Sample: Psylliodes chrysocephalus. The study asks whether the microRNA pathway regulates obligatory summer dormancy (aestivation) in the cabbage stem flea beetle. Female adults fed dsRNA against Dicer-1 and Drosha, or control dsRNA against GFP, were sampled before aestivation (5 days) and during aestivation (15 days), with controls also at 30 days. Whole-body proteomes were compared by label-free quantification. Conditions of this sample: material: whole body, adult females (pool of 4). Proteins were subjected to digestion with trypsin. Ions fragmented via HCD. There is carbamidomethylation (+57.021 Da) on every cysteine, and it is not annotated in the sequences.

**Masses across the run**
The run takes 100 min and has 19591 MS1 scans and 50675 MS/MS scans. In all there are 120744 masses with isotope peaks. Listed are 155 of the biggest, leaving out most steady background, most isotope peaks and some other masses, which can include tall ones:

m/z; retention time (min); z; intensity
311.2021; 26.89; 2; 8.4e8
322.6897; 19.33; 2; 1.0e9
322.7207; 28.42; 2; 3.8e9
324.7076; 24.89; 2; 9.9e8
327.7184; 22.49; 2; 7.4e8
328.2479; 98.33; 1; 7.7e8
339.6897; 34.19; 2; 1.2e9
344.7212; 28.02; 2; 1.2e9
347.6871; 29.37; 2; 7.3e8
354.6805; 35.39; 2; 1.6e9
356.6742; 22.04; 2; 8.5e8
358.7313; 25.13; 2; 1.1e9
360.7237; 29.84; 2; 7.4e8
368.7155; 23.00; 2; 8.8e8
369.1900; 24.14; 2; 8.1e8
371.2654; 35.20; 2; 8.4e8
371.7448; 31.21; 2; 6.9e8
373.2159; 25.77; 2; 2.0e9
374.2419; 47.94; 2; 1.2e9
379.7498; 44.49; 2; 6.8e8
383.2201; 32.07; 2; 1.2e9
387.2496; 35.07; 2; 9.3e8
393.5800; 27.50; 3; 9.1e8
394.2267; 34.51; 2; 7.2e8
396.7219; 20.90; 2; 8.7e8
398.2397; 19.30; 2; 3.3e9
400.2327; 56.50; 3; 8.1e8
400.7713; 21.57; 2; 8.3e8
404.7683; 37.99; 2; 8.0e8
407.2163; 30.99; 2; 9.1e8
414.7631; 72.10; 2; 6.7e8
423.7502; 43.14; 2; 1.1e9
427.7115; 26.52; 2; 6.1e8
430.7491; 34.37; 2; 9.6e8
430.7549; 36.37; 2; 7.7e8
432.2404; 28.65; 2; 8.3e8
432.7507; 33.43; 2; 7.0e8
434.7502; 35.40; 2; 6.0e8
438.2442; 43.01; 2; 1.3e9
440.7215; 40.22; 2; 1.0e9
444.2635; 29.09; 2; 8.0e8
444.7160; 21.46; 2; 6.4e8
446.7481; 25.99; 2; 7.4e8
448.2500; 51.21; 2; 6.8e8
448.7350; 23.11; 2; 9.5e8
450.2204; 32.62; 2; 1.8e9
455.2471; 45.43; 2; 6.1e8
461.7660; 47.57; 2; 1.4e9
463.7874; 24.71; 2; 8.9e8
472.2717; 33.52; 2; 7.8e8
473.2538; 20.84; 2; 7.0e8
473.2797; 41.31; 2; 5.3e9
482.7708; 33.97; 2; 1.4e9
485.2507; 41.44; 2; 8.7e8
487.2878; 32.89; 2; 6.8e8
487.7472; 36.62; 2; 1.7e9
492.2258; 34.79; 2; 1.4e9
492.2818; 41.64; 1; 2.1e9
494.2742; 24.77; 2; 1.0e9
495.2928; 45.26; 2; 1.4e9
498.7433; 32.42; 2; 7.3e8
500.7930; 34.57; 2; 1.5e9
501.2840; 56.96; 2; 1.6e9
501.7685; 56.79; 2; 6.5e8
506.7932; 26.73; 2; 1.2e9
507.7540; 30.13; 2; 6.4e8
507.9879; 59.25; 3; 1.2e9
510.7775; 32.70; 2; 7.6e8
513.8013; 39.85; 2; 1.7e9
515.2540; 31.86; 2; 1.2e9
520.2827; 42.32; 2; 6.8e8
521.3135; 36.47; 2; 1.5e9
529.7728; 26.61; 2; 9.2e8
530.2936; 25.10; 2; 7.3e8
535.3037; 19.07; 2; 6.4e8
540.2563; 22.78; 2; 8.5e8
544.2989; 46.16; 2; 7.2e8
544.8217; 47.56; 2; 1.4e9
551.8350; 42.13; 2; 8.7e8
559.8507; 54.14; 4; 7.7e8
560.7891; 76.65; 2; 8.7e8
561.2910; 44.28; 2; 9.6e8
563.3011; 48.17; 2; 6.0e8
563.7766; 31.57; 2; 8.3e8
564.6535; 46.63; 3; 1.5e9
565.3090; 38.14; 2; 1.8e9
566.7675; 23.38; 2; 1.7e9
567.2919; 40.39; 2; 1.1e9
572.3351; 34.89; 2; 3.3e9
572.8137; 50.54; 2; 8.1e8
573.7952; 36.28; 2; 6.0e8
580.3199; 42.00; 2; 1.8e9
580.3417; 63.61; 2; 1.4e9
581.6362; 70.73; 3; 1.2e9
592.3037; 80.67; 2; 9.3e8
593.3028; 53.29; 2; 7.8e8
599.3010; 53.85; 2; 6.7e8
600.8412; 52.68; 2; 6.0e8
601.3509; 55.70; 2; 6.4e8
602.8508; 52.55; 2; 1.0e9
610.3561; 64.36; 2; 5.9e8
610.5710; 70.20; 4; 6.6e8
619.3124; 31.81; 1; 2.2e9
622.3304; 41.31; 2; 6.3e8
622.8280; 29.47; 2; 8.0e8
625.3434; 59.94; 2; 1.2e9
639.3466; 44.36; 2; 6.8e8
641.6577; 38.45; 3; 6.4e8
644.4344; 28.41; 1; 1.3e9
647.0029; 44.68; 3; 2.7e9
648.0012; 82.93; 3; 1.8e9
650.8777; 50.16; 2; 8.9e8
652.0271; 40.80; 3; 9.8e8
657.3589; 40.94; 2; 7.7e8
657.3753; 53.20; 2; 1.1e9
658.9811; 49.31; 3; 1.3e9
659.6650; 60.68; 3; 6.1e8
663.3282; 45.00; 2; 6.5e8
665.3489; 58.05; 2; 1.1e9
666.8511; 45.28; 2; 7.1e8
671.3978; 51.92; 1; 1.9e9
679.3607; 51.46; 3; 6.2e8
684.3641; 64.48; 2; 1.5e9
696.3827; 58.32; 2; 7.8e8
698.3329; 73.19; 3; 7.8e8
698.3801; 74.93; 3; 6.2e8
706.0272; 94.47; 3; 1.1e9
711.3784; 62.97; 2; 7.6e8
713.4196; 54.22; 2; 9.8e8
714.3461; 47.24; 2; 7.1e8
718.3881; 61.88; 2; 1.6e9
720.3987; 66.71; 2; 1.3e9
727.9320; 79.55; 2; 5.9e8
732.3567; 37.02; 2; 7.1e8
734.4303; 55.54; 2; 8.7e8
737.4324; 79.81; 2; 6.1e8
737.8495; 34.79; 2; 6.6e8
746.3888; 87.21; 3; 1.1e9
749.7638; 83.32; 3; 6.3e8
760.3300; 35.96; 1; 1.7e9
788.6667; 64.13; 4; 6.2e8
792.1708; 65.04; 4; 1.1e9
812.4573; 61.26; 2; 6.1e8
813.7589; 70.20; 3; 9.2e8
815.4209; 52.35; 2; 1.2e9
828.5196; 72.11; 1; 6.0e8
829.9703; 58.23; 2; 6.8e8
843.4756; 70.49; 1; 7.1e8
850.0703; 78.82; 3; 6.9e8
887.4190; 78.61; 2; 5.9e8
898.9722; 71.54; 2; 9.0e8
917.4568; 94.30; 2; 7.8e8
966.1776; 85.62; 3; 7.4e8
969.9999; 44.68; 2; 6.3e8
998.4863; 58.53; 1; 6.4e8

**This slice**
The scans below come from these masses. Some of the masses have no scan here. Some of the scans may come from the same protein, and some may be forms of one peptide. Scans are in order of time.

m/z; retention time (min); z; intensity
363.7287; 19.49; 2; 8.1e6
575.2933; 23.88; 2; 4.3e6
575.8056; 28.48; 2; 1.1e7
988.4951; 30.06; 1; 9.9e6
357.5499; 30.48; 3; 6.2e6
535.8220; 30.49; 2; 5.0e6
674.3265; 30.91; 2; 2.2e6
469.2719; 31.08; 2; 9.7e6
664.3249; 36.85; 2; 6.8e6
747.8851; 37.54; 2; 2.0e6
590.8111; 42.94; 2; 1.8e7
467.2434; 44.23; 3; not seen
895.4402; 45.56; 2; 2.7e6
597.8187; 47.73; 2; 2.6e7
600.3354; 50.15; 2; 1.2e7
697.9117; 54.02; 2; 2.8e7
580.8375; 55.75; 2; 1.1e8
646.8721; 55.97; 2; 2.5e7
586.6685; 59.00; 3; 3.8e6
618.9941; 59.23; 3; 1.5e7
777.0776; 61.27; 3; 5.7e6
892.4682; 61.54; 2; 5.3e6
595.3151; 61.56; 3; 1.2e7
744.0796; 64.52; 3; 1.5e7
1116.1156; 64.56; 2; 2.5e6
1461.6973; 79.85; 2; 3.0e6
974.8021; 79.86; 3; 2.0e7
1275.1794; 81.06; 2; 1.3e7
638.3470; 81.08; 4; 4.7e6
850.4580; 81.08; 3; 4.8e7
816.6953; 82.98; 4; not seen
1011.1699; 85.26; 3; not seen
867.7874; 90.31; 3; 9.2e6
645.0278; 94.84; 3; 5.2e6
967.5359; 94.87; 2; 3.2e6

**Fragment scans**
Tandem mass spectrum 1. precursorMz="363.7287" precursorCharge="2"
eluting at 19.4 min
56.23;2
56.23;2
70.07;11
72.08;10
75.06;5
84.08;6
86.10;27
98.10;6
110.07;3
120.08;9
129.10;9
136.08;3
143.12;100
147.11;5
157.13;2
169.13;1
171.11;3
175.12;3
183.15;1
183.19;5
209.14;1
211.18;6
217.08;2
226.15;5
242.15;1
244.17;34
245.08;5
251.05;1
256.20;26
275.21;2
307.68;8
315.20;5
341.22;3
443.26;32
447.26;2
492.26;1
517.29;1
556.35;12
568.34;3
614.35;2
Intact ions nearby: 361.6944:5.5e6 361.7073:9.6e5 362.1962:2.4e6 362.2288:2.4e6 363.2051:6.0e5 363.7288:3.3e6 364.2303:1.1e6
Ions assigned: a2+ = 143.12 | y2+ = 244.17 | L/I immonium = 86.10 | y5+ = 556.35 | P immonium = 70.07 | V immonium = 72.08 | y1-H2O+ = 129.10 | K-NH3 immonium = 84.08 | y1+ = 147.11 | y2-H2O+ = 226.15 | b2+ = 171.11 | b3+ = 242.15
Suggested sequence: AVAQIPK
Estimated confidence: 40%
Runners-up: anything else 60%

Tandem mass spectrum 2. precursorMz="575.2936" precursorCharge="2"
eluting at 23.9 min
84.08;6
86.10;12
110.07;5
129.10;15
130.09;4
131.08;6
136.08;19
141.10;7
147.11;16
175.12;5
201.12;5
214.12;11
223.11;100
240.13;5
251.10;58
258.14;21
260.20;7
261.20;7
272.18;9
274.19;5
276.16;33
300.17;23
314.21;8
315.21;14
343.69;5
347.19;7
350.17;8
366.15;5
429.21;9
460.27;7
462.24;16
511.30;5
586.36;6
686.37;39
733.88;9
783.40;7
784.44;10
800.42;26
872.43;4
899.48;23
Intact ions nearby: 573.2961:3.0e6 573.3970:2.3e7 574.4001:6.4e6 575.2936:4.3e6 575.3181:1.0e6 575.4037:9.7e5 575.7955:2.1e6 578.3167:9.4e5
Ions assigned: a2+ = 223.11 | b2+ = 251.10 | y6+ = 686.37 | y2+ = 276.16 | y7+ = 800.42 | y8+ = 899.48 | y2-H2O+ = 258.14 | Y immonium = 136.08 | y1+ = 147.11 | y1-H2O+ = 129.10 | L/I immonium = 86.10 | int VN = 214.12 | b3+ = 350.17 | y4+ = 460.27 | y3+ = 347.19 | K-NH3 immonium = 84.08 | y6++ = 343.69 | y1-NH3+ = 130.09
Suggested sequence: SYVNPELAEK
Estimated confidence: 99%

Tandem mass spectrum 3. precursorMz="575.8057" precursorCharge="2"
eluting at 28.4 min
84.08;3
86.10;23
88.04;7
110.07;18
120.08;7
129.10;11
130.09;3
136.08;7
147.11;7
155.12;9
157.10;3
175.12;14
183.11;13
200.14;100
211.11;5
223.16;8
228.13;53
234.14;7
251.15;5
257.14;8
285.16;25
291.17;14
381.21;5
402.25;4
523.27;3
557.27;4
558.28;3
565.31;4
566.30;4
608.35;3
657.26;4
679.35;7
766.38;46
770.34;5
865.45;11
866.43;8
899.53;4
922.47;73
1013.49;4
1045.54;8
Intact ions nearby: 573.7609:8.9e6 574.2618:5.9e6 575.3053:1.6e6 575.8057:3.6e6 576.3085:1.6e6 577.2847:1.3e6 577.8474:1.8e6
Ions assigned: a2+ = 200.14 | y8+ = 922.47 | b2+ = 228.13 | y6+ = 766.38 | b3+ = 285.16 | L/I immonium = 86.10 | y1+ = 175.12 | int GV-CO = 129.10 | y7+ = 865.45 | y5+ = 679.35 | Y immonium = 136.08 | b2-NH3+ = 211.11 | y3+ = 402.25 | y4+ = 565.31 | prec-H2O++ = 566.30 | int GV = 157.10
Suggested sequence: NLGVSNYNIR via the M+1 peak
Estimated confidence: 98%

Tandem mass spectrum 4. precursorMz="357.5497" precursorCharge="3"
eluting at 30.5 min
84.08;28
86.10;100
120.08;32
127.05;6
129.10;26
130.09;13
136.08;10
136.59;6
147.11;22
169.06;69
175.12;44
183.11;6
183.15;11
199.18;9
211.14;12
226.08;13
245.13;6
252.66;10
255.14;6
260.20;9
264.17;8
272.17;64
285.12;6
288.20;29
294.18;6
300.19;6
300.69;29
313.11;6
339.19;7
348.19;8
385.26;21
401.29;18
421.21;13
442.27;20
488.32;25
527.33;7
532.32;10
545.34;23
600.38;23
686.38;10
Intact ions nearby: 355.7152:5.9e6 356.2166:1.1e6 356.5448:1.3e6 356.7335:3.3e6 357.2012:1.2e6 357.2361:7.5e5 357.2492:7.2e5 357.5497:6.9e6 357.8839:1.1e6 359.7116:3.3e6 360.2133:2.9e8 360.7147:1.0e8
Ions assigned: L/I immonium = 86.10 | y2+ = 272.17 | y1+ = 175.12 | F immonium = 120.08 | K-NH3 immonium = 84.08 | y3+ = 385.26 | b4+ = 442.27 | int IP = 211.14 | int IP-CO = 183.15 | b6+ = 686.38 | y4+ = 532.32 | int PF = 245.13 | y2-NH3+ = 255.14 | y2++ = 136.59
Suggested sequence: KIEAPFIPR
Estimated confidence: 99%

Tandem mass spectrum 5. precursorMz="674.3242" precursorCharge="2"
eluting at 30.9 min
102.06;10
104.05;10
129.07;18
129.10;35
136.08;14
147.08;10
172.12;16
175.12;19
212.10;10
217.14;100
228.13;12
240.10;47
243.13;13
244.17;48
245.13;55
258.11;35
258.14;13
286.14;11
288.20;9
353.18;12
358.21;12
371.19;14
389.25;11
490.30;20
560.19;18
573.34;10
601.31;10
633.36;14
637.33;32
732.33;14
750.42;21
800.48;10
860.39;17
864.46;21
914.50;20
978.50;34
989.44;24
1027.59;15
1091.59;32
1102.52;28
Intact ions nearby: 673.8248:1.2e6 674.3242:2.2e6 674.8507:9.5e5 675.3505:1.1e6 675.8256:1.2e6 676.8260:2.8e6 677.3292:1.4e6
Ions assigned: a2+ = 217.14 | b2+ = 245.13 | y2+ = 244.17 | y1-H2O+ = 129.10 | y9+ = 1102.52 | y8+ = 989.44 | y7+ = 860.39 | y6+ = 732.33 | int LEQ = 371.19 | int LEQ-H2O = 353.18 | b3+ = 358.21 | E immonium = 102.06 | M immonium = 104.05
Suggested sequence: MILEQMQNDPK via the M+1 peak
Estimated confidence: 99%

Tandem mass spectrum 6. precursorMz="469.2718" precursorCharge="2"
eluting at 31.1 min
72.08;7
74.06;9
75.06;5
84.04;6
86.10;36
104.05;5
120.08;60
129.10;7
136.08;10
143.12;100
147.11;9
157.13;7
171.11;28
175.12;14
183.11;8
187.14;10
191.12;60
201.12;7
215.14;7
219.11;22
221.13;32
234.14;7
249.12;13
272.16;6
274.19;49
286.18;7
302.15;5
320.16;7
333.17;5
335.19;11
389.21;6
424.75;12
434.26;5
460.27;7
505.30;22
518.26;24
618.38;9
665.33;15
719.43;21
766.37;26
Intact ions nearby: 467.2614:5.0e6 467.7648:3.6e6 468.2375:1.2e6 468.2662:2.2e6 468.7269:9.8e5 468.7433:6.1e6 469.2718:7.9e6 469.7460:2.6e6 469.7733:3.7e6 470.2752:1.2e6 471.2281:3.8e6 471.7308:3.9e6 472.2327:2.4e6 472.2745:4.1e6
Ions assigned: F immonium = 120.08 | L/I immonium = 86.10 | y3+ = 335.19 | T immonium = 74.06 | y1+ = 147.11 | y1-H2O+ = 129.10 | y2+ = 234.14 | prec-H2O++ = 460.27 | V immonium = 72.08 | y4+ = 434.26
Suggested sequence: KDIFVTSK
Estimated confidence: 65%
Runners-up: anything else 35%
Looks chimeric with: GITFEDVR (2+), giving b2+ = 171.11 | y1+ = 175.12 | b3+ = 272.16 | y2+ = 274.19 | y3+ = 389.21 | y4+ = 518.26 | y5+ = 665.33 | y6+ = 766.37

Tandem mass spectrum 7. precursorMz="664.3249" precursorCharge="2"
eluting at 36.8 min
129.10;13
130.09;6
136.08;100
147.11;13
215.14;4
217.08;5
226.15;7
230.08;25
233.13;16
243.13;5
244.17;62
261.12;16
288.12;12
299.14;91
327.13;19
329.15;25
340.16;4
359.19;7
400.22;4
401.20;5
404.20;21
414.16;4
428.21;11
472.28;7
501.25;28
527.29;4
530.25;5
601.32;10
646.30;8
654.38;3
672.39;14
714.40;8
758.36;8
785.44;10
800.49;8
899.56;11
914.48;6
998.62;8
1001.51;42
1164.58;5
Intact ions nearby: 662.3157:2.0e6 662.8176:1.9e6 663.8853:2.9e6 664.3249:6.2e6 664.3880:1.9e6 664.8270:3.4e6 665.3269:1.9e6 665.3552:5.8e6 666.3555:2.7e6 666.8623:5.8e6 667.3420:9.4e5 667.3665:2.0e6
Ions assigned: Y immonium = 136.08 | a2+ = 299.14 | y2+ = 244.17 | y9+ = 1001.51 | b2+ = 327.13 | y1-H2O+ = 129.10 | y1+ = 147.11 | int SEA = 288.12 | y7+ = 785.44 | y5+ = 601.32 | y6+ = 714.40 | y2-H2O+ = 226.15 | y4+ = 472.28 | y3+ = 359.19 | y1-NH3+ = 130.09 | y8+ = 914.48 | int SEAI = 401.20 | y10+ = 1164.58 | int SE = 217.08 | int IE = 243.13 | int IE-CO = 215.14 | b3+ = 414.16
Suggested sequence: YYSEAIELDPK
Estimated confidence: 99%
Looks chimeric with: DNVVVKPSDLIK (2+), giving b2+ = 230.08 | b3+ = 329.15 | b4+ = 428.21 | b5+ = 527.29 | y6+ = 672.39 | y7+ = 800.49 | y8+ = 899.56 | y9+ = 998.62

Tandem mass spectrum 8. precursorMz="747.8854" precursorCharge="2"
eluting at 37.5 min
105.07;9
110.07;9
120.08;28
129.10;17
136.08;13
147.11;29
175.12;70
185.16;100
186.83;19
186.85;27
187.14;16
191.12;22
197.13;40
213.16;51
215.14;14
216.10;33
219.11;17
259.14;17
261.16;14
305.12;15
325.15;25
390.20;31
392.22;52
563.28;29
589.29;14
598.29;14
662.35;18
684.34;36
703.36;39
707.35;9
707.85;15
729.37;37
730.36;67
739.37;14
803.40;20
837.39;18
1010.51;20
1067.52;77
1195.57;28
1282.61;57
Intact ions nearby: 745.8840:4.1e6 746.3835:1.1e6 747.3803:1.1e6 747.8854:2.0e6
Ions assigned: a2+ = 185.16 | y10+ = 1067.52 | y12+ = 1282.61 | b2+ = 213.16 | int SQ = 216.10 | y1+ = 147.11 | y5+ = 563.28 | F immonium = 120.08 | y11+ = 1195.57 | y9+ = 1010.51 | y6+ = 662.35 | y1-H2O+ = 129.10 | prec-NH3++ = 739.37 | y11++ = 598.29 | y11-H2O++ = 589.29
Suggested sequence: LVSQGSNFVMEGVK
Estimated confidence: 99%

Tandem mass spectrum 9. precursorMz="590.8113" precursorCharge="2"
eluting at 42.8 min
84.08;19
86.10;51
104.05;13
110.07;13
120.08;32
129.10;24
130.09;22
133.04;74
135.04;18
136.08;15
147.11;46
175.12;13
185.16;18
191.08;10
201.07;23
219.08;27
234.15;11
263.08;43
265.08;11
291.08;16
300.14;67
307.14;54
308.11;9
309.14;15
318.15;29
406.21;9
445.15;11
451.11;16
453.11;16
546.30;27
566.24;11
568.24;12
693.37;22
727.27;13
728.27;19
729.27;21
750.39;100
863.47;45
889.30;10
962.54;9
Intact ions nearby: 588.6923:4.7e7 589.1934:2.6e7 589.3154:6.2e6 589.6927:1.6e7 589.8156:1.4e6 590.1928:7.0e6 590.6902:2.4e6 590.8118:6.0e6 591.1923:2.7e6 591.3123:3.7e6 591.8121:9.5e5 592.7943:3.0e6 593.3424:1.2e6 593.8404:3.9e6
Ions assigned: y8+ = 750.39 | b3-H2O+ = 300.14 | L/I immonium = 86.10 | y9+ = 863.47 | F immonium = 120.08 | b3+ = 318.15 | y6+ = 546.30 | b2+ = 219.08 | b2-H2O+ = 201.07 | y7+ = 693.37 | y1+ = 175.12 | M immonium = 104.05 | a2+ = 191.08 | y10+ = 962.54
Suggested sequence: MSVIGFGTGGVR
Estimated confidence: 99%

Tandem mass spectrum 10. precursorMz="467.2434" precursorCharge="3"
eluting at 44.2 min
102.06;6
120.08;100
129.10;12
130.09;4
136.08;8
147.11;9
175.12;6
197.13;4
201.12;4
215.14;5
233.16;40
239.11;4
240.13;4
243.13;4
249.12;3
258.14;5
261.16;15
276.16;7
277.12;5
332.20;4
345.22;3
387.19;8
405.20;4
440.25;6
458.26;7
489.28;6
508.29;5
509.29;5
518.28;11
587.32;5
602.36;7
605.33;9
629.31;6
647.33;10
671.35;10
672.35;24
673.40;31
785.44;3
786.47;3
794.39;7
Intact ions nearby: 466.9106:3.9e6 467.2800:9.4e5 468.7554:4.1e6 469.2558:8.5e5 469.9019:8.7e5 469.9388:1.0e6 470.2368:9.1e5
Ions assigned: F immonium = 120.08 | y1-H2O+ = 129.10 | y4+ = 518.28 | y5+ = 647.33 | y1+ = 147.11 | b5+ = 605.33 | y3-H2O+ = 387.19 | y2+ = 276.16 | b4+ = 458.26 | y6+ = 794.39 | E immonium = 102.06 | y5-H2O+ = 629.31 | b4-H2O+ = 440.25 | y2-H2O+ = 258.14 | b5-H2O+ = 587.32 | int FE = 277.12 | int EL-CO = 215.14 | y3+ = 405.20 | int EL = 243.13 | y1-NH3+ = 130.09 | int TF = 249.12
Suggested sequence: KLDTFFELEEK via the M+1 peak
Estimated confidence: 99%

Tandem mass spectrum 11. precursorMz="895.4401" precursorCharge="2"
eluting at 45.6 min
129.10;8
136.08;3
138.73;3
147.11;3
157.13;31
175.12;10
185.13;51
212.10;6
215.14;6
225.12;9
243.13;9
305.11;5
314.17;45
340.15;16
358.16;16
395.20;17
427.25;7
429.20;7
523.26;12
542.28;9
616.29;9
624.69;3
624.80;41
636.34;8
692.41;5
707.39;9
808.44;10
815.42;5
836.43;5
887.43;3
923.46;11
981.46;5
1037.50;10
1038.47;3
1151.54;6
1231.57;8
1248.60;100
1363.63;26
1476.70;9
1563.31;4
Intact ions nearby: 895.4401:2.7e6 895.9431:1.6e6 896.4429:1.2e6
Ions assigned: y11+ = 1248.60 | b2+ = 185.13 | b3+ = 314.17 | y11++ = 624.80 | a2+ = 157.13 | y12+ = 1363.63 | y3+ = 395.20 | int ELD = 358.16 | int ELD-H2O = 340.15 | y4+ = 523.26 | y8+ = 923.46 | y1+ = 175.12 | y9+ = 1037.50 | y6+ = 707.39 | y11-NH3++ = 616.29 | b5+ = 542.28 | int LE-H2O = 225.12 | int LE = 243.13 | y13+ = 1476.70 | y5+ = 636.34 | y11-NH3+ = 1231.57 | b4+ = 427.25 | y10+ = 1151.54 | int PN = 212.10 | int LE-CO = 215.14 | y7+ = 836.43 | Y immonium = 136.08
Suggested sequence: ALELDPNNSEALQGYR
Estimated confidence: 99%

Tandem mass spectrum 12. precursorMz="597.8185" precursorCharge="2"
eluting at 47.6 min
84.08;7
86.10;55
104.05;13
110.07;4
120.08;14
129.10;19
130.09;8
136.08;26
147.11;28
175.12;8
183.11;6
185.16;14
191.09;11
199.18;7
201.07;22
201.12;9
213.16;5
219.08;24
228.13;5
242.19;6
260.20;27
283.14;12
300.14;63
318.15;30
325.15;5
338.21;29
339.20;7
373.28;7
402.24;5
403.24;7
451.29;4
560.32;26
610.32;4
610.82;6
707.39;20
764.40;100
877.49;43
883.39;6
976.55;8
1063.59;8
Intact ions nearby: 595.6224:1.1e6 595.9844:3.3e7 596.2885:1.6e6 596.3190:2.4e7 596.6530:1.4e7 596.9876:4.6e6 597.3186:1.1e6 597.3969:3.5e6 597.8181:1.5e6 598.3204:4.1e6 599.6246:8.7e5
Ions assigned: y8+ = 764.40 | b3-H2O+ = 300.14 | L/I immonium = 86.10 | y9+ = 877.49 | b3+ = 318.15 | y6+ = 560.32 | b2+ = 219.08 | b2-H2O+ = 201.07 | y7+ = 707.39 | F immonium = 120.08 | int VI-CO = 185.16 | M immonium = 104.05 | a2+ = 191.09 | y10+ = 976.55 | y11+ = 1063.59 | int VI = 213.16 | y4+ = 402.24
Suggested sequence: MSVIGFGTGGVR(+14.02)
Estimated confidence: 35%
Runners-up: anything else 65%

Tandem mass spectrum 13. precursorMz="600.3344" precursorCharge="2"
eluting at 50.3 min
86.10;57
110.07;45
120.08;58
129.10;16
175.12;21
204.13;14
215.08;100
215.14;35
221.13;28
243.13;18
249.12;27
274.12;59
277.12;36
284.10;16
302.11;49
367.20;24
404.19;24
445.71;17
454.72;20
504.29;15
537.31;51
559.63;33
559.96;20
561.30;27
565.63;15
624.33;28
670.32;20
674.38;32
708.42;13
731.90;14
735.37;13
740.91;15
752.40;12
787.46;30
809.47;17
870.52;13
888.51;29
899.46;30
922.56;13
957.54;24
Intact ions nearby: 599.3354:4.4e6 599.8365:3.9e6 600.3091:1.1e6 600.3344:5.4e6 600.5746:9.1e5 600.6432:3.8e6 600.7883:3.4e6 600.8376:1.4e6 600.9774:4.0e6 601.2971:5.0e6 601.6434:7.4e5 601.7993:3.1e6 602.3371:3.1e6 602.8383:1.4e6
Ions assigned: L/I immonium = 86.10 | a2+ = 215.14 | y8+ = 957.54 | y1+ = 175.12 | b2+ = 243.13
Suggested sequence: IEGLEELQLR
Estimated confidence: 60%
Runners-up: anything else 40%
Looks chimeric with: DWFQGTVYGK (2+), giving y2+ = 204.13 | b2+ = 302.11 | y3+ = 367.20 | y6+ = 624.33 | y7+ = 752.40 | y8+ = 899.46

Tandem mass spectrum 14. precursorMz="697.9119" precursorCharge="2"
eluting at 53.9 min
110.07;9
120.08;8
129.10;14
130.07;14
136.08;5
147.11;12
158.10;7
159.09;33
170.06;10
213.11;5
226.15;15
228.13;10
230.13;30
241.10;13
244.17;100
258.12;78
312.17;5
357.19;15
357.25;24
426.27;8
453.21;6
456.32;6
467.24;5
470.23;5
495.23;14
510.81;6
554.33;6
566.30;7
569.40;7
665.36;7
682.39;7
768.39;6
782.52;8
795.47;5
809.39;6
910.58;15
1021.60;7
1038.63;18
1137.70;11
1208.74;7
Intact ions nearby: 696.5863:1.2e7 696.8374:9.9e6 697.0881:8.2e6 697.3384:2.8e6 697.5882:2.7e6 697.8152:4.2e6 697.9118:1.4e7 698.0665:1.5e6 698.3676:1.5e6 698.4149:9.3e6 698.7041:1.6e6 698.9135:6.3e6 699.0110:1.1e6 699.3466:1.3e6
Ions assigned: y2+ = 244.17 | b2+ = 258.12 | W immonium = 159.09 | a2+ = 230.13 | y3+ = 357.25 | y9+ = 1038.63 | y8+ = 910.58 | y2-H2O+ = 226.15 | b3+ = 357.19 | y1-H2O+ = 129.10 | y1+ = 147.11 | y10+ = 1137.70 | int VQ = 228.13 | int NVLV = 426.27 | y7+ = 782.52 | y11+ = 1208.74 | y5+ = 569.40 | y9-NH3+ = 1021.60 | y4+ = 456.32 | b7-NH3+ = 809.39 | int VQQN = 470.23 | b4-H2O+ = 467.24
Suggested sequence: WAVQQNVLVIPK
Estimated confidence: 99%

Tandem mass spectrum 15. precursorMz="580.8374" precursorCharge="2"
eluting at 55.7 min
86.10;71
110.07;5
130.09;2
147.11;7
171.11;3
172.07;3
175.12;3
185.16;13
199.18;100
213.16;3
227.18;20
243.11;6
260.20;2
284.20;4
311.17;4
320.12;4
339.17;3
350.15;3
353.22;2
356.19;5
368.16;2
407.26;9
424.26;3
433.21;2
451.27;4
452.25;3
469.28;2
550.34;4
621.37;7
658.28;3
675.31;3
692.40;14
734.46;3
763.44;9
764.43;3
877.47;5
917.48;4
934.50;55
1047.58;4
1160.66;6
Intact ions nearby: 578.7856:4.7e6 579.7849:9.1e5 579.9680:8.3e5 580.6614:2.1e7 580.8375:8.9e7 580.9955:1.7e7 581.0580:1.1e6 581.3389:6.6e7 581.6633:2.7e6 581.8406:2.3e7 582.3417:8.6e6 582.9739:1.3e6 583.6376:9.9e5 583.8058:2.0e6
Ions assigned: a2+ = 199.18 | L/I immonium = 86.10 | y9+ = 934.50 | b2+ = 227.18 | y6+ = 692.40 | y7+ = 763.44 | y3+ = 407.26 | b7-H2O+ = 621.37 | y1+ = 147.11 | int GNA = 243.11 | prec+ = 1160.66 | int IGNA = 356.19 | y8+ = 877.47 | b3+ = 284.20 | b5-H2O+ = 451.27 | y9-NH3+ = 917.48 | int GDF = 320.12 | y10+ = 1047.58 | b5-NH3+ = 452.25 | int GN = 172.07 | int IG = 171.11 | y2+ = 260.20 | int IGDF = 433.21 | y1-NH3+ = 130.09 | b5+ = 469.28
Suggested sequence: LIGNAIGDFIK
Estimated confidence: 99%

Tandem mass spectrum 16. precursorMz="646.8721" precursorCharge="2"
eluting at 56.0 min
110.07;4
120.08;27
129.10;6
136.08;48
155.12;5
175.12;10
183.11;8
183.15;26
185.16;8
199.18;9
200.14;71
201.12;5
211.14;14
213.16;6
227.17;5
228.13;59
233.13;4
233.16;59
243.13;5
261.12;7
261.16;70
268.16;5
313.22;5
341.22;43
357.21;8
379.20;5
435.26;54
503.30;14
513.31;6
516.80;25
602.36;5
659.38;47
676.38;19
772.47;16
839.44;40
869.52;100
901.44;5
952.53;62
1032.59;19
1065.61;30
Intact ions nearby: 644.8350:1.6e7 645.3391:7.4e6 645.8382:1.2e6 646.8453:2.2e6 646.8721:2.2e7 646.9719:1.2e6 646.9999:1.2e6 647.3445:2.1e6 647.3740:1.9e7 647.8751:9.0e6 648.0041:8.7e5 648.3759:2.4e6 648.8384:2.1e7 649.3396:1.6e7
Ions assigned: y9+ = 869.52 | b2+ = 261.16 | a2+ = 233.16 | y9++ = 435.26 | Y immonium = 136.08 | y7+ = 659.38 | F immonium = 120.08 | int PI-CO = 183.15 | y10++ = 516.80 | y10+ = 1032.59 | y8+ = 772.47 | y5+ = 503.30 | int PI = 211.14 | y1+ = 175.12 | int IGVS = 357.21 | int YP = 261.12 | int PIG = 268.16 | y6+ = 602.36 | int YP-CO = 233.13
Suggested sequence: FLYPIGVSAVAR
Estimated confidence: 99%

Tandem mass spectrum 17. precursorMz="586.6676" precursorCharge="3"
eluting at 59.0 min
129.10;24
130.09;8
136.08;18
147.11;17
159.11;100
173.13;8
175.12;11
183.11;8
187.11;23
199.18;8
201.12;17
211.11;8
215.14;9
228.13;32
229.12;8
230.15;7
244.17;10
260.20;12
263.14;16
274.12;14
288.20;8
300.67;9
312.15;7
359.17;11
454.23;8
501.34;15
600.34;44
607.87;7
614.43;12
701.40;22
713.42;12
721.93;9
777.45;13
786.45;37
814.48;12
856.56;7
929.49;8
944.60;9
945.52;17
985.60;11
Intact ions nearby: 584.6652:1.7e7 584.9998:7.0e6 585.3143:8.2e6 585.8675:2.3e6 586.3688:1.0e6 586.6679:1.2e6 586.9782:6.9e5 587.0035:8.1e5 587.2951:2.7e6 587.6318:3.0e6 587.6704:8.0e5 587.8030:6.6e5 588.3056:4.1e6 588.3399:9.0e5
Ions assigned: a2+ = 159.11 | y13++ = 786.45 | y1-H2O+ = 129.10 | b2+ = 187.11 | y1+ = 147.11 | int VE-CO = 201.12 | y4+ = 501.34 | y13-H2O++ = 777.45 | y2+ = 260.20 | y12-NH3++ = 713.42 | y5+ = 614.43 | int IT = 215.14 | y12++ = 721.93 | int VE-H2O = 211.11 | int VE = 229.12 | y1-NH3+ = 130.09 | y10++ = 607.87 | int TK = 230.15
Suggested sequence: SVEDITKEEILLQLK
Estimated confidence: 99%
Looks chimeric with: INMIANLLDR (2+), giving y1+ = 175.12 | b2+ = 228.13 | b3+ = 359.17 | y6+ = 701.40 | y7+ = 814.48 | y8+ = 945.52

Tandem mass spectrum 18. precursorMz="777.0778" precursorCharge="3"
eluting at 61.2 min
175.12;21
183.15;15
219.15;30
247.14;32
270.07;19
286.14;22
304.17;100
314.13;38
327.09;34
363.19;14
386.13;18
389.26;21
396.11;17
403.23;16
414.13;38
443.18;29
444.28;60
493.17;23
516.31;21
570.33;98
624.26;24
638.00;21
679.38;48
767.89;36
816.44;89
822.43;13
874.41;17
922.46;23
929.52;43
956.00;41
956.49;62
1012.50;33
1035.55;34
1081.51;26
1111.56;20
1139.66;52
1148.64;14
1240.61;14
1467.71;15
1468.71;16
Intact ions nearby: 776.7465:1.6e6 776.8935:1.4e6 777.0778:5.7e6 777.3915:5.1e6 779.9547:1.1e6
Ions assigned: b10+ = 1035.55 | y10+ = 1081.51 | b9+ = 922.46 | y7+ = 822.43
Suggested sequence: SGIIHEDGLLLVGSDGEYINVK via the M+1 peak
Estimated confidence: 60%
Runners-up: anything else 40%

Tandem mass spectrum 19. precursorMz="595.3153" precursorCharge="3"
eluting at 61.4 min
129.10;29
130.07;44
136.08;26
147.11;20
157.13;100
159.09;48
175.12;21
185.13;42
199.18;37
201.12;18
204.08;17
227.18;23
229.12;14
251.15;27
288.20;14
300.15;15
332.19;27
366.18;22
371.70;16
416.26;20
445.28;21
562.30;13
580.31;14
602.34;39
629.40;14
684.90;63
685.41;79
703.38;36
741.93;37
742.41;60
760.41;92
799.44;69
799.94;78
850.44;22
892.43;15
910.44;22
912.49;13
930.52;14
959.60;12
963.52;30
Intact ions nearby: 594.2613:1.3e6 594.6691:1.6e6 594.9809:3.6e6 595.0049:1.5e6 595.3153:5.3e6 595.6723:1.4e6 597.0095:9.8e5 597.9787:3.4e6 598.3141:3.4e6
Ions assigned: y6+ = 760.41 | W immonium = 159.09 | y4+ = 602.34 | y5+ = 703.38 | b2+ = 251.15 | b8+ = 910.44 | b3+ = 366.18 | y1+ = 175.12 | y3+ = 416.26 | y6-H2O++ = 371.70 | b8-H2O+ = 892.43 | b5+ = 580.31 | y2+ = 288.20 | y8+ = 930.52 | y8-H2O+ = 912.49 | b5-H2O+ = 562.30
Suggested sequence: LHDLTWSGLGTWQLR via the M+1 peak
Estimated confidence: 99%

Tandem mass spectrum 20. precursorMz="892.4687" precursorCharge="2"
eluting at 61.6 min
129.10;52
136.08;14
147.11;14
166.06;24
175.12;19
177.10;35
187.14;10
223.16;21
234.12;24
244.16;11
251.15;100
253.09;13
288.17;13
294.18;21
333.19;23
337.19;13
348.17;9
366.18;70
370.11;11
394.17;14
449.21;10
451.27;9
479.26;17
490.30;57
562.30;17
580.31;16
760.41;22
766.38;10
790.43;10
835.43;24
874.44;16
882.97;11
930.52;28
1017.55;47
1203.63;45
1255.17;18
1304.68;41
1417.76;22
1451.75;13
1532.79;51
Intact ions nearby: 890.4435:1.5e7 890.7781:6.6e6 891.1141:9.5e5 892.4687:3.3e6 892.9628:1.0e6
Ions assigned: b2+ = 251.15 | b3+ = 366.18 | y13+ = 1532.79 | y9+ = 1017.55 | y10+ = 1203.63 | y11+ = 1304.68 | y8+ = 930.52 | y14++ = 835.43 | y6+ = 760.41 | y12+ = 1417.76 | a2+ = 223.16 | y1+ = 175.12 | b5-H2O+ = 562.30 | b4+ = 479.26 | b5+ = 580.31 | int HD = 253.09 | prec-H2O++ = 882.97 | b6+ = 766.38 | b3-H2O+ = 348.17 | a4+ = 451.27
Suggested sequence: LHDLTWSGLGTWQLR via the M+1 peak
Estimated confidence: 99%

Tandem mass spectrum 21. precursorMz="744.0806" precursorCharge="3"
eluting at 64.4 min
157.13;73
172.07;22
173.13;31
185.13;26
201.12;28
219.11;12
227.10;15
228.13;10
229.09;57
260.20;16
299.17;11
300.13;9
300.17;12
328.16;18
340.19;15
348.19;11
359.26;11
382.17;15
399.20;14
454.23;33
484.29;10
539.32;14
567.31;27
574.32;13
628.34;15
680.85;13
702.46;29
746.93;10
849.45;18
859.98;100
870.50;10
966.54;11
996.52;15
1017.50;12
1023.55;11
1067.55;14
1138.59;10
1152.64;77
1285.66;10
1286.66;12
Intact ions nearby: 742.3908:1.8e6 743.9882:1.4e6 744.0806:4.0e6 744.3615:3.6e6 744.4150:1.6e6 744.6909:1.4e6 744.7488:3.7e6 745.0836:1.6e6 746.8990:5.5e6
Ions assigned: y15++ = 859.98 | y10+ = 1152.64 | a2+ = 157.13 | int NGG = 229.09 | int PELN = 454.23 | int PELNI = 567.31 | b2+ = 185.13 | int NG = 172.07 | int NGGV = 328.16 | y2+ = 260.20 | int PE = 227.10 | int PEL = 340.19 | y19++ = 1023.55 | y3+ = 359.26 | y18++ = 966.54 | b3+ = 299.17 | y13++ = 746.93 | int IN = 228.13
Suggested sequence: AINGGVPELNIPTHDPFVVIK
Estimated confidence: 90%
Looks chimeric with: TVFAAFFQGEQLK (2+), giving b2+ = 201.12 | b3+ = 348.19 | y5+ = 574.32 | y7+ = 849.45 | y9+ = 1067.55 | y10+ = 1138.59 | y11+ = 1285.66

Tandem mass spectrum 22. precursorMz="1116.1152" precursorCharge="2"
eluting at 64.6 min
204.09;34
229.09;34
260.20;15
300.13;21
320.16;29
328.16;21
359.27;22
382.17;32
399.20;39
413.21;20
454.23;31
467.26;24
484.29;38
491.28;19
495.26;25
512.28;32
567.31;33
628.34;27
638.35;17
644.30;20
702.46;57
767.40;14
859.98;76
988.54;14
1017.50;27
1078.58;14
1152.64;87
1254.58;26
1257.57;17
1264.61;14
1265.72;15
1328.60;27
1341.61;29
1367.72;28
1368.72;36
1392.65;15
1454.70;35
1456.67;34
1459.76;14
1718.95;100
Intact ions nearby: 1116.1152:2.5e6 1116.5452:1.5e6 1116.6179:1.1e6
Ions assigned: y15+ = 1718.95 | y10+ = 1152.64 | y15++ = 859.98 | y6+ = 702.46 | a6+ = 484.29 | int NGG = 229.09 | int PELNI = 567.31 | b6+ = 512.28 | int PELN = 454.23 | b6-NH3+ = 495.26 | y3+ = 359.27 | int NGGV = 328.16 | b5+ = 413.21 | y2+ = 260.20 | y11+ = 1265.72 | b11+ = 1078.58
Suggested sequence: AINGGVPELNIPTHDPFVVIK via the M+1 peak
Estimated confidence: 90%

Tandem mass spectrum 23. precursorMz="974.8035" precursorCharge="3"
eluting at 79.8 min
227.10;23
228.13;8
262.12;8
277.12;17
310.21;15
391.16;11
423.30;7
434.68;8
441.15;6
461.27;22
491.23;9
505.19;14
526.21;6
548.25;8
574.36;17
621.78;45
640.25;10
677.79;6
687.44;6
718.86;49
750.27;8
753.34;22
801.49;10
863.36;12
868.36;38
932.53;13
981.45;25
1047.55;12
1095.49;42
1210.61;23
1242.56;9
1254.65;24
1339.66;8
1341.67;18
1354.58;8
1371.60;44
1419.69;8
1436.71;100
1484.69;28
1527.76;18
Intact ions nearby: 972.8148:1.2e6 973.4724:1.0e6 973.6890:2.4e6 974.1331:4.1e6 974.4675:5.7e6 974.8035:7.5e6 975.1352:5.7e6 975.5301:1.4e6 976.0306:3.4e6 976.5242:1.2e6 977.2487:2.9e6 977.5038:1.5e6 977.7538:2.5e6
Ions assigned: y12+ = 1436.71 | y12++ = 718.86 | b10++ = 621.78 | b11+ = 1371.60 | b9+ = 1095.49 | b7+ = 868.36 | b12+ = 1484.69 | b8+ = 981.45 | y10+ = 1210.61 | int PE = 227.10 | b6+ = 753.34 | y4+ = 461.27 | int FE = 277.12 | y5+ = 574.36 | int PEYD = 505.19 | y8+ = 932.53 | y9+ = 1047.55 | int NFE = 391.16 | b5+ = 640.25 | y7+ = 801.49 | b10+ = 1242.56 | b8++ = 491.23 | b9++ = 548.25 | b7++ = 434.68 | y11+ = 1339.66 | int NL = 228.13 | int NF = 262.12 | y12-NH3+ = 1419.69 | int PEYDMN = 750.27 | b11-NH3+ = 1354.58 | y6+ = 687.44 | b11-NH3++ = 677.79 | b4+ = 526.21
Suggested sequence: HMEQNLDLNFEIPEYDMNILSNLK via the M+2 peak
Estimated confidence: 99%

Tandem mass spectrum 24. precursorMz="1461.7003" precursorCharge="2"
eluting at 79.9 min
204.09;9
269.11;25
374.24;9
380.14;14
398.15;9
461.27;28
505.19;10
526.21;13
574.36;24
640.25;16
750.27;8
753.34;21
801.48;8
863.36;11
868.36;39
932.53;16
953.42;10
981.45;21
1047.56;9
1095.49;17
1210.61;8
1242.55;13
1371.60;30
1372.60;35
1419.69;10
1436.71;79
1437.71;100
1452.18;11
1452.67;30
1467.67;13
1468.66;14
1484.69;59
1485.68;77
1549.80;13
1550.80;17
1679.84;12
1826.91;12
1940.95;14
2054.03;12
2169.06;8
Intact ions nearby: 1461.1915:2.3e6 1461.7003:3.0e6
Ions assigned: y12+ isotope = 1437.71 | y12+ = 1436.71 | b12+ isotope = 1485.68 | b12+ = 1484.69 | b7+ = 868.36 | b11+ isotope = 1372.60 | b11+ = 1371.60 | y4+ = 461.27 | b2+ = 269.11 | y5+ = 574.36 | b8+ = 981.45 | b6+ = 753.34 | y13+ isotope = 1550.80 | b9+ = 1095.49 | y8+ = 932.53 | b5+ = 640.25 | b12-NH3+ isotope = 1468.66 | b3-H2O+ = 380.14 | b12-NH3+ = 1467.67 | y13+ = 1549.80 | b4+ = 526.21 | b10+ = 1242.55 | prec-NH3++ = 1452.18 | y12-NH3+ = 1419.69 | int PEYD = 505.19 | y3+ = 374.24 | b3+ = 398.15 | y10+ = 1210.61 | int PEYDMN = 750.27 | y7+ = 801.48
Suggested sequence: HMEQNLDLNFEIPEYDMNILSNLK via the M+2 peak
Estimated confidence: 99%

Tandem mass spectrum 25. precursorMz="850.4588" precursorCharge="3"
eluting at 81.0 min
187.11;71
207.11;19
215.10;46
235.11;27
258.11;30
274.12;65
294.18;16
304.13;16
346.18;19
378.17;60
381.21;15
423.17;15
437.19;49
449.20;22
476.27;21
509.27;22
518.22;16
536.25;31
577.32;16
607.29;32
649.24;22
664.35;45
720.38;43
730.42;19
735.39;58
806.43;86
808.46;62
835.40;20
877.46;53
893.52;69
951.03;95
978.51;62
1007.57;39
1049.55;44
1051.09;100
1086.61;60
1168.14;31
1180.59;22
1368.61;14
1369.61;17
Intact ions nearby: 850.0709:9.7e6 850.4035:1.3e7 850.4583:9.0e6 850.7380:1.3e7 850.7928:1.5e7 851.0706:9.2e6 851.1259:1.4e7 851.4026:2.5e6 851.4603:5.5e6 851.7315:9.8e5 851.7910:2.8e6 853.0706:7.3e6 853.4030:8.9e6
Ions assigned: y21++ = 1051.09 | y19++ = 951.03 | a2+ = 187.11 | y18++ = 893.52 | y16++ = 808.46 | y22++ = 1086.61 | b3+ = 378.17 | b2+ = 215.10 | y20++ = 1007.57 | y23++ = 1168.14 | int YA = 235.11 | y5+ = 509.27 | b4+ = 449.20 | int YA-CO = 207.11 | y14++ = 730.42 | y2+ = 294.18 | b5-H2O+ = 518.22 | y3+ = 381.21
Suggested sequence: DVYASIDGLGVLDRPLAATIGASFK
Estimated confidence: 99%
Looks chimeric with: LCYVALDFEQEMATAAASTSLEK (3+), giving b2+ = 274.12 | b3+ = 437.19 | y4+ = 476.27 | y5+ = 577.32 | b5+ = 607.29 | y6+ = 664.35 | b6+ = 720.38 | y7+ = 735.39 | y8+ = 806.43 | b7+ = 835.40 | y9+ = 877.46 | y10+ = 978.51 | y11+ = 1049.55 | y12+ = 1180.59 | b11+ = 1368.61

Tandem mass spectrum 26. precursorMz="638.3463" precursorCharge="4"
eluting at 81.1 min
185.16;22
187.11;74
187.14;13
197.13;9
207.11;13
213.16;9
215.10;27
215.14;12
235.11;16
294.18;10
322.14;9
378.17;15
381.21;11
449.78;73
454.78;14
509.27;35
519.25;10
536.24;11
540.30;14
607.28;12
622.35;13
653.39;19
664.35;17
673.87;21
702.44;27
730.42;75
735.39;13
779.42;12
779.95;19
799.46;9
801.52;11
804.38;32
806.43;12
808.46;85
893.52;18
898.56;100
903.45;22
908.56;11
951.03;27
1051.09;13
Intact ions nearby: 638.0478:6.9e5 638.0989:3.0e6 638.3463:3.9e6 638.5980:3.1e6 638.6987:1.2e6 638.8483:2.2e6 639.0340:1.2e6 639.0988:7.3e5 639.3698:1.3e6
Ions assigned: y16++ = 808.46 | y14++ = 730.42 | a2+ = 187.11 | y5+ = 509.27 | b2+ = 215.10 | y19++ = 951.03 | int VL-CO = 185.16 | y13++ = 673.87 | y15++ = 779.95 | y18++ = 893.52 | int YA = 235.11 | b3+ = 378.17 | int YA-CO = 207.11 | y6+ = 622.35 | y21++ = 1051.09 | int TI-CO = 187.14 | int TI = 215.14 | y3+ = 381.21 | y2+ = 294.18 | int YAS = 322.14 | int TI-H2O = 197.13 | y16-H2O++ = 799.46 | int VL = 213.16
Suggested sequence: DVYASIDGLGVLDRPLAATIGASFK via the M+1 peak
Estimated confidence: 99%

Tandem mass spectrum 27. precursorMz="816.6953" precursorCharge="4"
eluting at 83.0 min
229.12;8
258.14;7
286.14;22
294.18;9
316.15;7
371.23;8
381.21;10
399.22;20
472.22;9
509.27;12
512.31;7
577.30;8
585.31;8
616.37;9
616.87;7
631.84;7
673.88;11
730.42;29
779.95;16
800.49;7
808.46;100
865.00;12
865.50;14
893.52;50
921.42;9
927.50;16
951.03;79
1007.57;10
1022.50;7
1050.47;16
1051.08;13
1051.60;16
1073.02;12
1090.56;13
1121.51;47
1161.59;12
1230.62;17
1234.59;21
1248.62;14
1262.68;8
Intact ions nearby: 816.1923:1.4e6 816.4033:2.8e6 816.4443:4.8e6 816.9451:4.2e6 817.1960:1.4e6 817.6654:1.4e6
Ions assigned: y16++ = 808.46 | y19++ = 951.03 | y18++ = 893.52 | y14++ = 730.42 | int IDG = 286.14 | int IDGL = 399.22 | b11-H2O+ = 1230.62 | y15++ = 779.95 | b8+ = 927.50 | y17++ isotope = 865.50 | b11+ = 1248.62 | y21++ = 1051.08 | b9+ = 1090.56 | y5+ = 509.27 | y17++ = 865.00 | b10+ = 1161.59 | y13++ = 673.88 | y20++ = 1007.57 | y3+ = 381.21 | b4+ = 472.22 | y2+ = 294.18 | b5+ = 585.31 | b2+ = 229.12 | int SID = 316.15
Suggested sequence: IDWGIKDVYASIDGLGVLDRPLAATIGASFK via the M+2 peak
Estimated confidence: 99%

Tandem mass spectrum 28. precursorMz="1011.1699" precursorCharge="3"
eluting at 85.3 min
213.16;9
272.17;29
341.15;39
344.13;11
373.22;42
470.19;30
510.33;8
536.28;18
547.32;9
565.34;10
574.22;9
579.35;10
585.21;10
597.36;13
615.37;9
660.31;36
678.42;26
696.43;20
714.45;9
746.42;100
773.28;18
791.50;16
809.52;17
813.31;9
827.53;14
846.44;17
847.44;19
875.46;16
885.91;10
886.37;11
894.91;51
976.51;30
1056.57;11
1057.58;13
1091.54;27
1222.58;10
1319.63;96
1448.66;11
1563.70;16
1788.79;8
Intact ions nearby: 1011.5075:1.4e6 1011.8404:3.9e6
Ions assigned: y6+ = 746.42 | y11+ = 1319.63 | y16++ = 894.91 | y3+ = 373.22 | int DPGA = 341.15 | y11++ = 660.31 | int PGADE = 470.19 | y8+ = 976.51 | y2+ = 272.17 | y9+ = 1091.54 | b7-H2O+ = 696.43 | y4+ = 536.28 | b8-H2O+ = 809.52 | y7+ = 875.46 | y13+ = 1563.70 | b8+ = 827.53 | b6-H2O+ = 597.36 | int MDP = 344.13 | y12+ = 1448.66 | y10+ = 1222.58 | y16-H2O++ = 885.91 | b7+ = 714.45 | int PMDTE = 574.22 | b2+ = 213.16 | b6+ = 615.37 | b5-H2O+ = 510.33
Suggested sequence: VLTTLSVLIGMDPGADEPMDTEPIYTPR
Estimated confidence: 99%

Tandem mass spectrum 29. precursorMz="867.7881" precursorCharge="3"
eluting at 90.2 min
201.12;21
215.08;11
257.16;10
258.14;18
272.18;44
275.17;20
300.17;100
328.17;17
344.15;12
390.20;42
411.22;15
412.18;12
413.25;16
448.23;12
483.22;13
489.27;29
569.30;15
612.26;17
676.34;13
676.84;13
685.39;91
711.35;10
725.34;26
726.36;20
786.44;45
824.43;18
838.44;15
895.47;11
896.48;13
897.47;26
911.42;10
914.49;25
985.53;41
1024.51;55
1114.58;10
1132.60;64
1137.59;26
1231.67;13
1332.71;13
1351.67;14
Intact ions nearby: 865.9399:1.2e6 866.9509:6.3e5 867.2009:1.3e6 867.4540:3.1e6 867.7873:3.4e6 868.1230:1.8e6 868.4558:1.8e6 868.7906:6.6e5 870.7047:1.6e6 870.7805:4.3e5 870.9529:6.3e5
Ions assigned: no assignments
Suggested sequence: no reliable match

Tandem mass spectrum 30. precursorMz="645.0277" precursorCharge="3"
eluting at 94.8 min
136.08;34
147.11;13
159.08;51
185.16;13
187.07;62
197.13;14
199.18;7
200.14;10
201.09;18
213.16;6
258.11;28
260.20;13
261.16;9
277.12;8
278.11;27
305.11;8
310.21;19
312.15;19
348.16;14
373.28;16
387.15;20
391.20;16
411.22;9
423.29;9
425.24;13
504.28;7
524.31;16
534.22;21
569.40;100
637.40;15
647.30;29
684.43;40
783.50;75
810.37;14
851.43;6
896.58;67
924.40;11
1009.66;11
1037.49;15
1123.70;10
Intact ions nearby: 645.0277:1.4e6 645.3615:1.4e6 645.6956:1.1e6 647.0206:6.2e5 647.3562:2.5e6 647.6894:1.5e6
Ions assigned: y5+ = 569.40 | y7+ = 783.50 | y8+ = 896.58 | b2+ = 187.07 | a2+ = 159.08 | y6+ = 684.43 | Y immonium = 136.08 | b6+ = 647.30 | b3+ = 258.11 | int YN = 278.11 | b5+ = 534.22 | b4+ = 387.15 | int VDP = 312.15 | int PVI = 310.21 | int AE = 201.09 | int LYN = 391.20 | y3+ = 373.28 | b9+ = 1037.49 | int AEF = 348.16 | int PV = 197.13 | b7+ = 810.37 | y2+ = 260.20 | int LVDP = 425.24 | int LV-CO = 185.16 | y1+ = 147.11 | b8+ = 924.40 | y9+ = 1009.66 | y10+ = 1123.70 | int PVIL = 423.29 | int VDPV = 411.22 | int FL = 261.16 | int EF = 277.12 | int LYNI = 504.28 | int LV = 213.16
Suggested sequence: DAAEFLYNILVDPVILK
Estimated confidence: 99%

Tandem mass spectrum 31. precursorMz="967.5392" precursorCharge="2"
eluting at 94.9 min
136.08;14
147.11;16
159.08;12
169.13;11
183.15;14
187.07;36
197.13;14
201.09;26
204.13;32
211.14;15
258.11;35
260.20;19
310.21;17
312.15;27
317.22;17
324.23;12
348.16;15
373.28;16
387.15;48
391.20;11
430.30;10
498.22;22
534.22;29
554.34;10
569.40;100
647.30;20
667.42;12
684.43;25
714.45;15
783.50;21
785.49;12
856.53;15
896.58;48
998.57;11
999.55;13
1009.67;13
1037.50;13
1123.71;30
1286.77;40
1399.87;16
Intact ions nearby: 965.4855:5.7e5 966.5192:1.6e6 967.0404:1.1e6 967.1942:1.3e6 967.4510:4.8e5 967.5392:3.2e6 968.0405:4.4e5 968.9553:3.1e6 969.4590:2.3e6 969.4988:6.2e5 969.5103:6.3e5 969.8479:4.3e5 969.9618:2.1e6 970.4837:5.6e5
Ions assigned: y5+ = 569.40 | b4+ = 387.15 | y8+ = 896.58 | y11+ = 1286.77 | b2+ = 187.07 | b3+ = 258.11 | y10+ = 1123.71 | b5+ = 534.22 | int VDP = 312.15 | int AE = 201.09 | y6+ = 684.43 | y7+ = 783.50 | b6+ = 647.30 | y2+ = 260.20 | int PVI = 310.21 | y12+ = 1399.87 | y1+ = 147.11 | y3+ = 373.28 | int AEF = 348.16 | int PV = 197.13 | Y immonium = 136.08 | y9+ = 1009.67 | b9+ = 1037.50 | a2+ = 159.08 | int PV-CO = 169.13
Suggested sequence: DAAEFLYNILVDPVILK via the M+1 peak
Estimated confidence: 99%

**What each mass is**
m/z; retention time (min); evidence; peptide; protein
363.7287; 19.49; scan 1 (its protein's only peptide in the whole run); AVAQIPK (only a guess); Vacuolar protein sorting-associated protein 62 (A0A9P0GJ25), if the peptide is right (rests on one peptide)
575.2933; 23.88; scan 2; SYVNPELAEK; Stress-induced-phosphoprotein 1 (A0A9P0D9B6)
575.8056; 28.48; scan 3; NLGVSNYNIR via the M+1 peak; NADP-dependent oxidoreductase domain-containing protein (A0A9P0CYL7)
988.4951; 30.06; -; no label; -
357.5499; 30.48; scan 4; KIEAPFIPR; cAMP-dependent protein kinase (A0A9P0G7V8)
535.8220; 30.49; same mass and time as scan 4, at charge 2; KIEAPFIPR; cAMP-dependent protein kinase (A0A9P0G7V8)
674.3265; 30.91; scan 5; MILEQMQNDPK via the M+1 peak; Stress-induced-phosphoprotein 1 (A0A9P0D9B6)
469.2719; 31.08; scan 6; KDIFVTSK (uncertain); NADP-dependent oxidoreductase domain-containing protein (A0A9P0CYL7), if the peptide is right
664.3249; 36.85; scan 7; YYSEAIELDPK; Stress-induced-phosphoprotein 1 (A0A9P0D9B6)
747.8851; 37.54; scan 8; LVSQGSNFVMEGVK; Protein sly1 homolog (A0A9P0CQA4)
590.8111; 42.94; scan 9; MSVIGFGTGGVR; NADP-dependent oxidoreductase domain-containing protein (A0A9P0CYL7)
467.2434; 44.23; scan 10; KLDTFFELEEK via the M+1 peak; Protein sly1 homolog (A0A9P0CQA4)
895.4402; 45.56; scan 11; ALELDPNNSEALQGYR; Stress-induced-phosphoprotein 1 (A0A9P0D9B6)
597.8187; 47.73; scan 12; MSVIGFGTGGVR(+14.02) (only a guess); NADP-dependent oxidoreductase domain-containing protein (A0A9P0CYL7), if the peptide is right
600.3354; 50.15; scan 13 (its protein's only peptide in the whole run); IEGLEELQLR (uncertain); Uncharacterized protein (A0A9P0CAL1), if the peptide is right (rests on one peptide)
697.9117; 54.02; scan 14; WAVQQNVLVIPK; NADP-dependent oxidoreductase domain-containing protein (A0A9P0CYL7)
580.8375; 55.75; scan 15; LIGNAIGDFIK; Uncharacterized protein (A0A9P0G995)
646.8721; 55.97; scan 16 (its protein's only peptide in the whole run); FLYPIGVSAVAR; formyltetrahydrofolate dehydrogenase (A0A9P0CWH4) (rests on one peptide)
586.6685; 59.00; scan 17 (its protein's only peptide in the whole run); SVEDITKEEILLQLK; Uncharacterized protein (A0A9P0D7K5) (rests on one peptide)
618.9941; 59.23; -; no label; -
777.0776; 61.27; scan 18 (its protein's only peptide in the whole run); SGIIHEDGLLLVGSDGEYINVK via the M+1 peak (uncertain); formyltetrahydrofolate dehydrogenase (A0A9P0CWH4), if the peptide is right (rests on one peptide)
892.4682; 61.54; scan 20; LHDLTWSGLGTWQLR via the M+1 peak; Uncharacterized protein (A0A9P0G995)
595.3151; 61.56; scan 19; LHDLTWSGLGTWQLR via the M+1 peak; Uncharacterized protein (A0A9P0G995)
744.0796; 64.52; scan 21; AINGGVPELNIPTHDPFVVIK; Uncharacterized protein (A0A9P0G995)
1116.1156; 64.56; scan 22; AINGGVPELNIPTHDPFVVIK via the M+1 peak; Uncharacterized protein (A0A9P0G995)
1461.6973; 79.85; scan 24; HMEQNLDLNFEIPEYDMNILSNLK via the M+2 peak; NADP-dependent oxidoreductase domain-containing protein (A0A9P0CYL7)
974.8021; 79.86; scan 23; HMEQNLDLNFEIPEYDMNILSNLK via the M+2 peak; NADP-dependent oxidoreductase domain-containing protein (A0A9P0CYL7)
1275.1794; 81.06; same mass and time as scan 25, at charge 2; DVYASIDGLGVLDRPLAATIGASFK; Uncharacterized protein (A0A9P0G995)
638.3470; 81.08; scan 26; DVYASIDGLGVLDRPLAATIGASFK via the M+1 peak; Uncharacterized protein (A0A9P0G995)
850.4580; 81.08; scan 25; DVYASIDGLGVLDRPLAATIGASFK; Uncharacterized protein (A0A9P0G995)
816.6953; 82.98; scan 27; IDWGIKDVYASIDGLGVLDRPLAATIGASFK via the M+2 peak; Uncharacterized protein (A0A9P0G995)
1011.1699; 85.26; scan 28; VLTTLSVLIGMDPGADEPMDTEPIYTPR; Stress-induced-phosphoprotein 1 (A0A9P0D9B6)
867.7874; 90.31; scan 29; no label; -
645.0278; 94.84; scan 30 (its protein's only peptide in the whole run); DAAEFLYNILVDPVILK; Signal recognition particle receptor subunit beta (A0A9P0GEG0) (rests on one peptide)
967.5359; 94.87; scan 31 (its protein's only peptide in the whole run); DAAEFLYNILVDPVILK via the M+1 peak; Signal recognition particle receptor subunit beta (A0A9P0GEG0) (rests on one peptide)

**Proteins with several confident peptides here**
- Scans 2, 5, 7, 11 and 28: 5 peptides of Stress-induced-phosphoprotein 1 (PSYICH_LOCUS12212, A0A9P0D9B6). These scans cover residues 26-36, 177-204, 357-366, 458-473 and 511-521 of its 548 residues.
- Scans 3, 9, 14, 23 and 24: 4 peptides of NADP-dependent oxidoreductase domain-containing protein (PSYICH_LOCUS9637, A0A9P0CYL7). These scans cover residues 38-49, 177-186, 266-277 and 283-306 of its 319 residues. Scans 6 and 12 may belong here too.
- Scans 8 and 10: 2 peptides of Protein sly1 homolog (PSYICH_LOCUS4762, A0A9P0CQA4). These scans cover residues 398-408 and 506-519 of its 628 residues.
- Scans 15, 19, 20, 21, 22, 25, 26 and 27: 5 peptides of Uncharacterized protein (PSYICH_LOCUS2671, A0A9P0G995). These scans cover residues 34-54, 73-87, 164-194 and 201-211 of its 241 residues.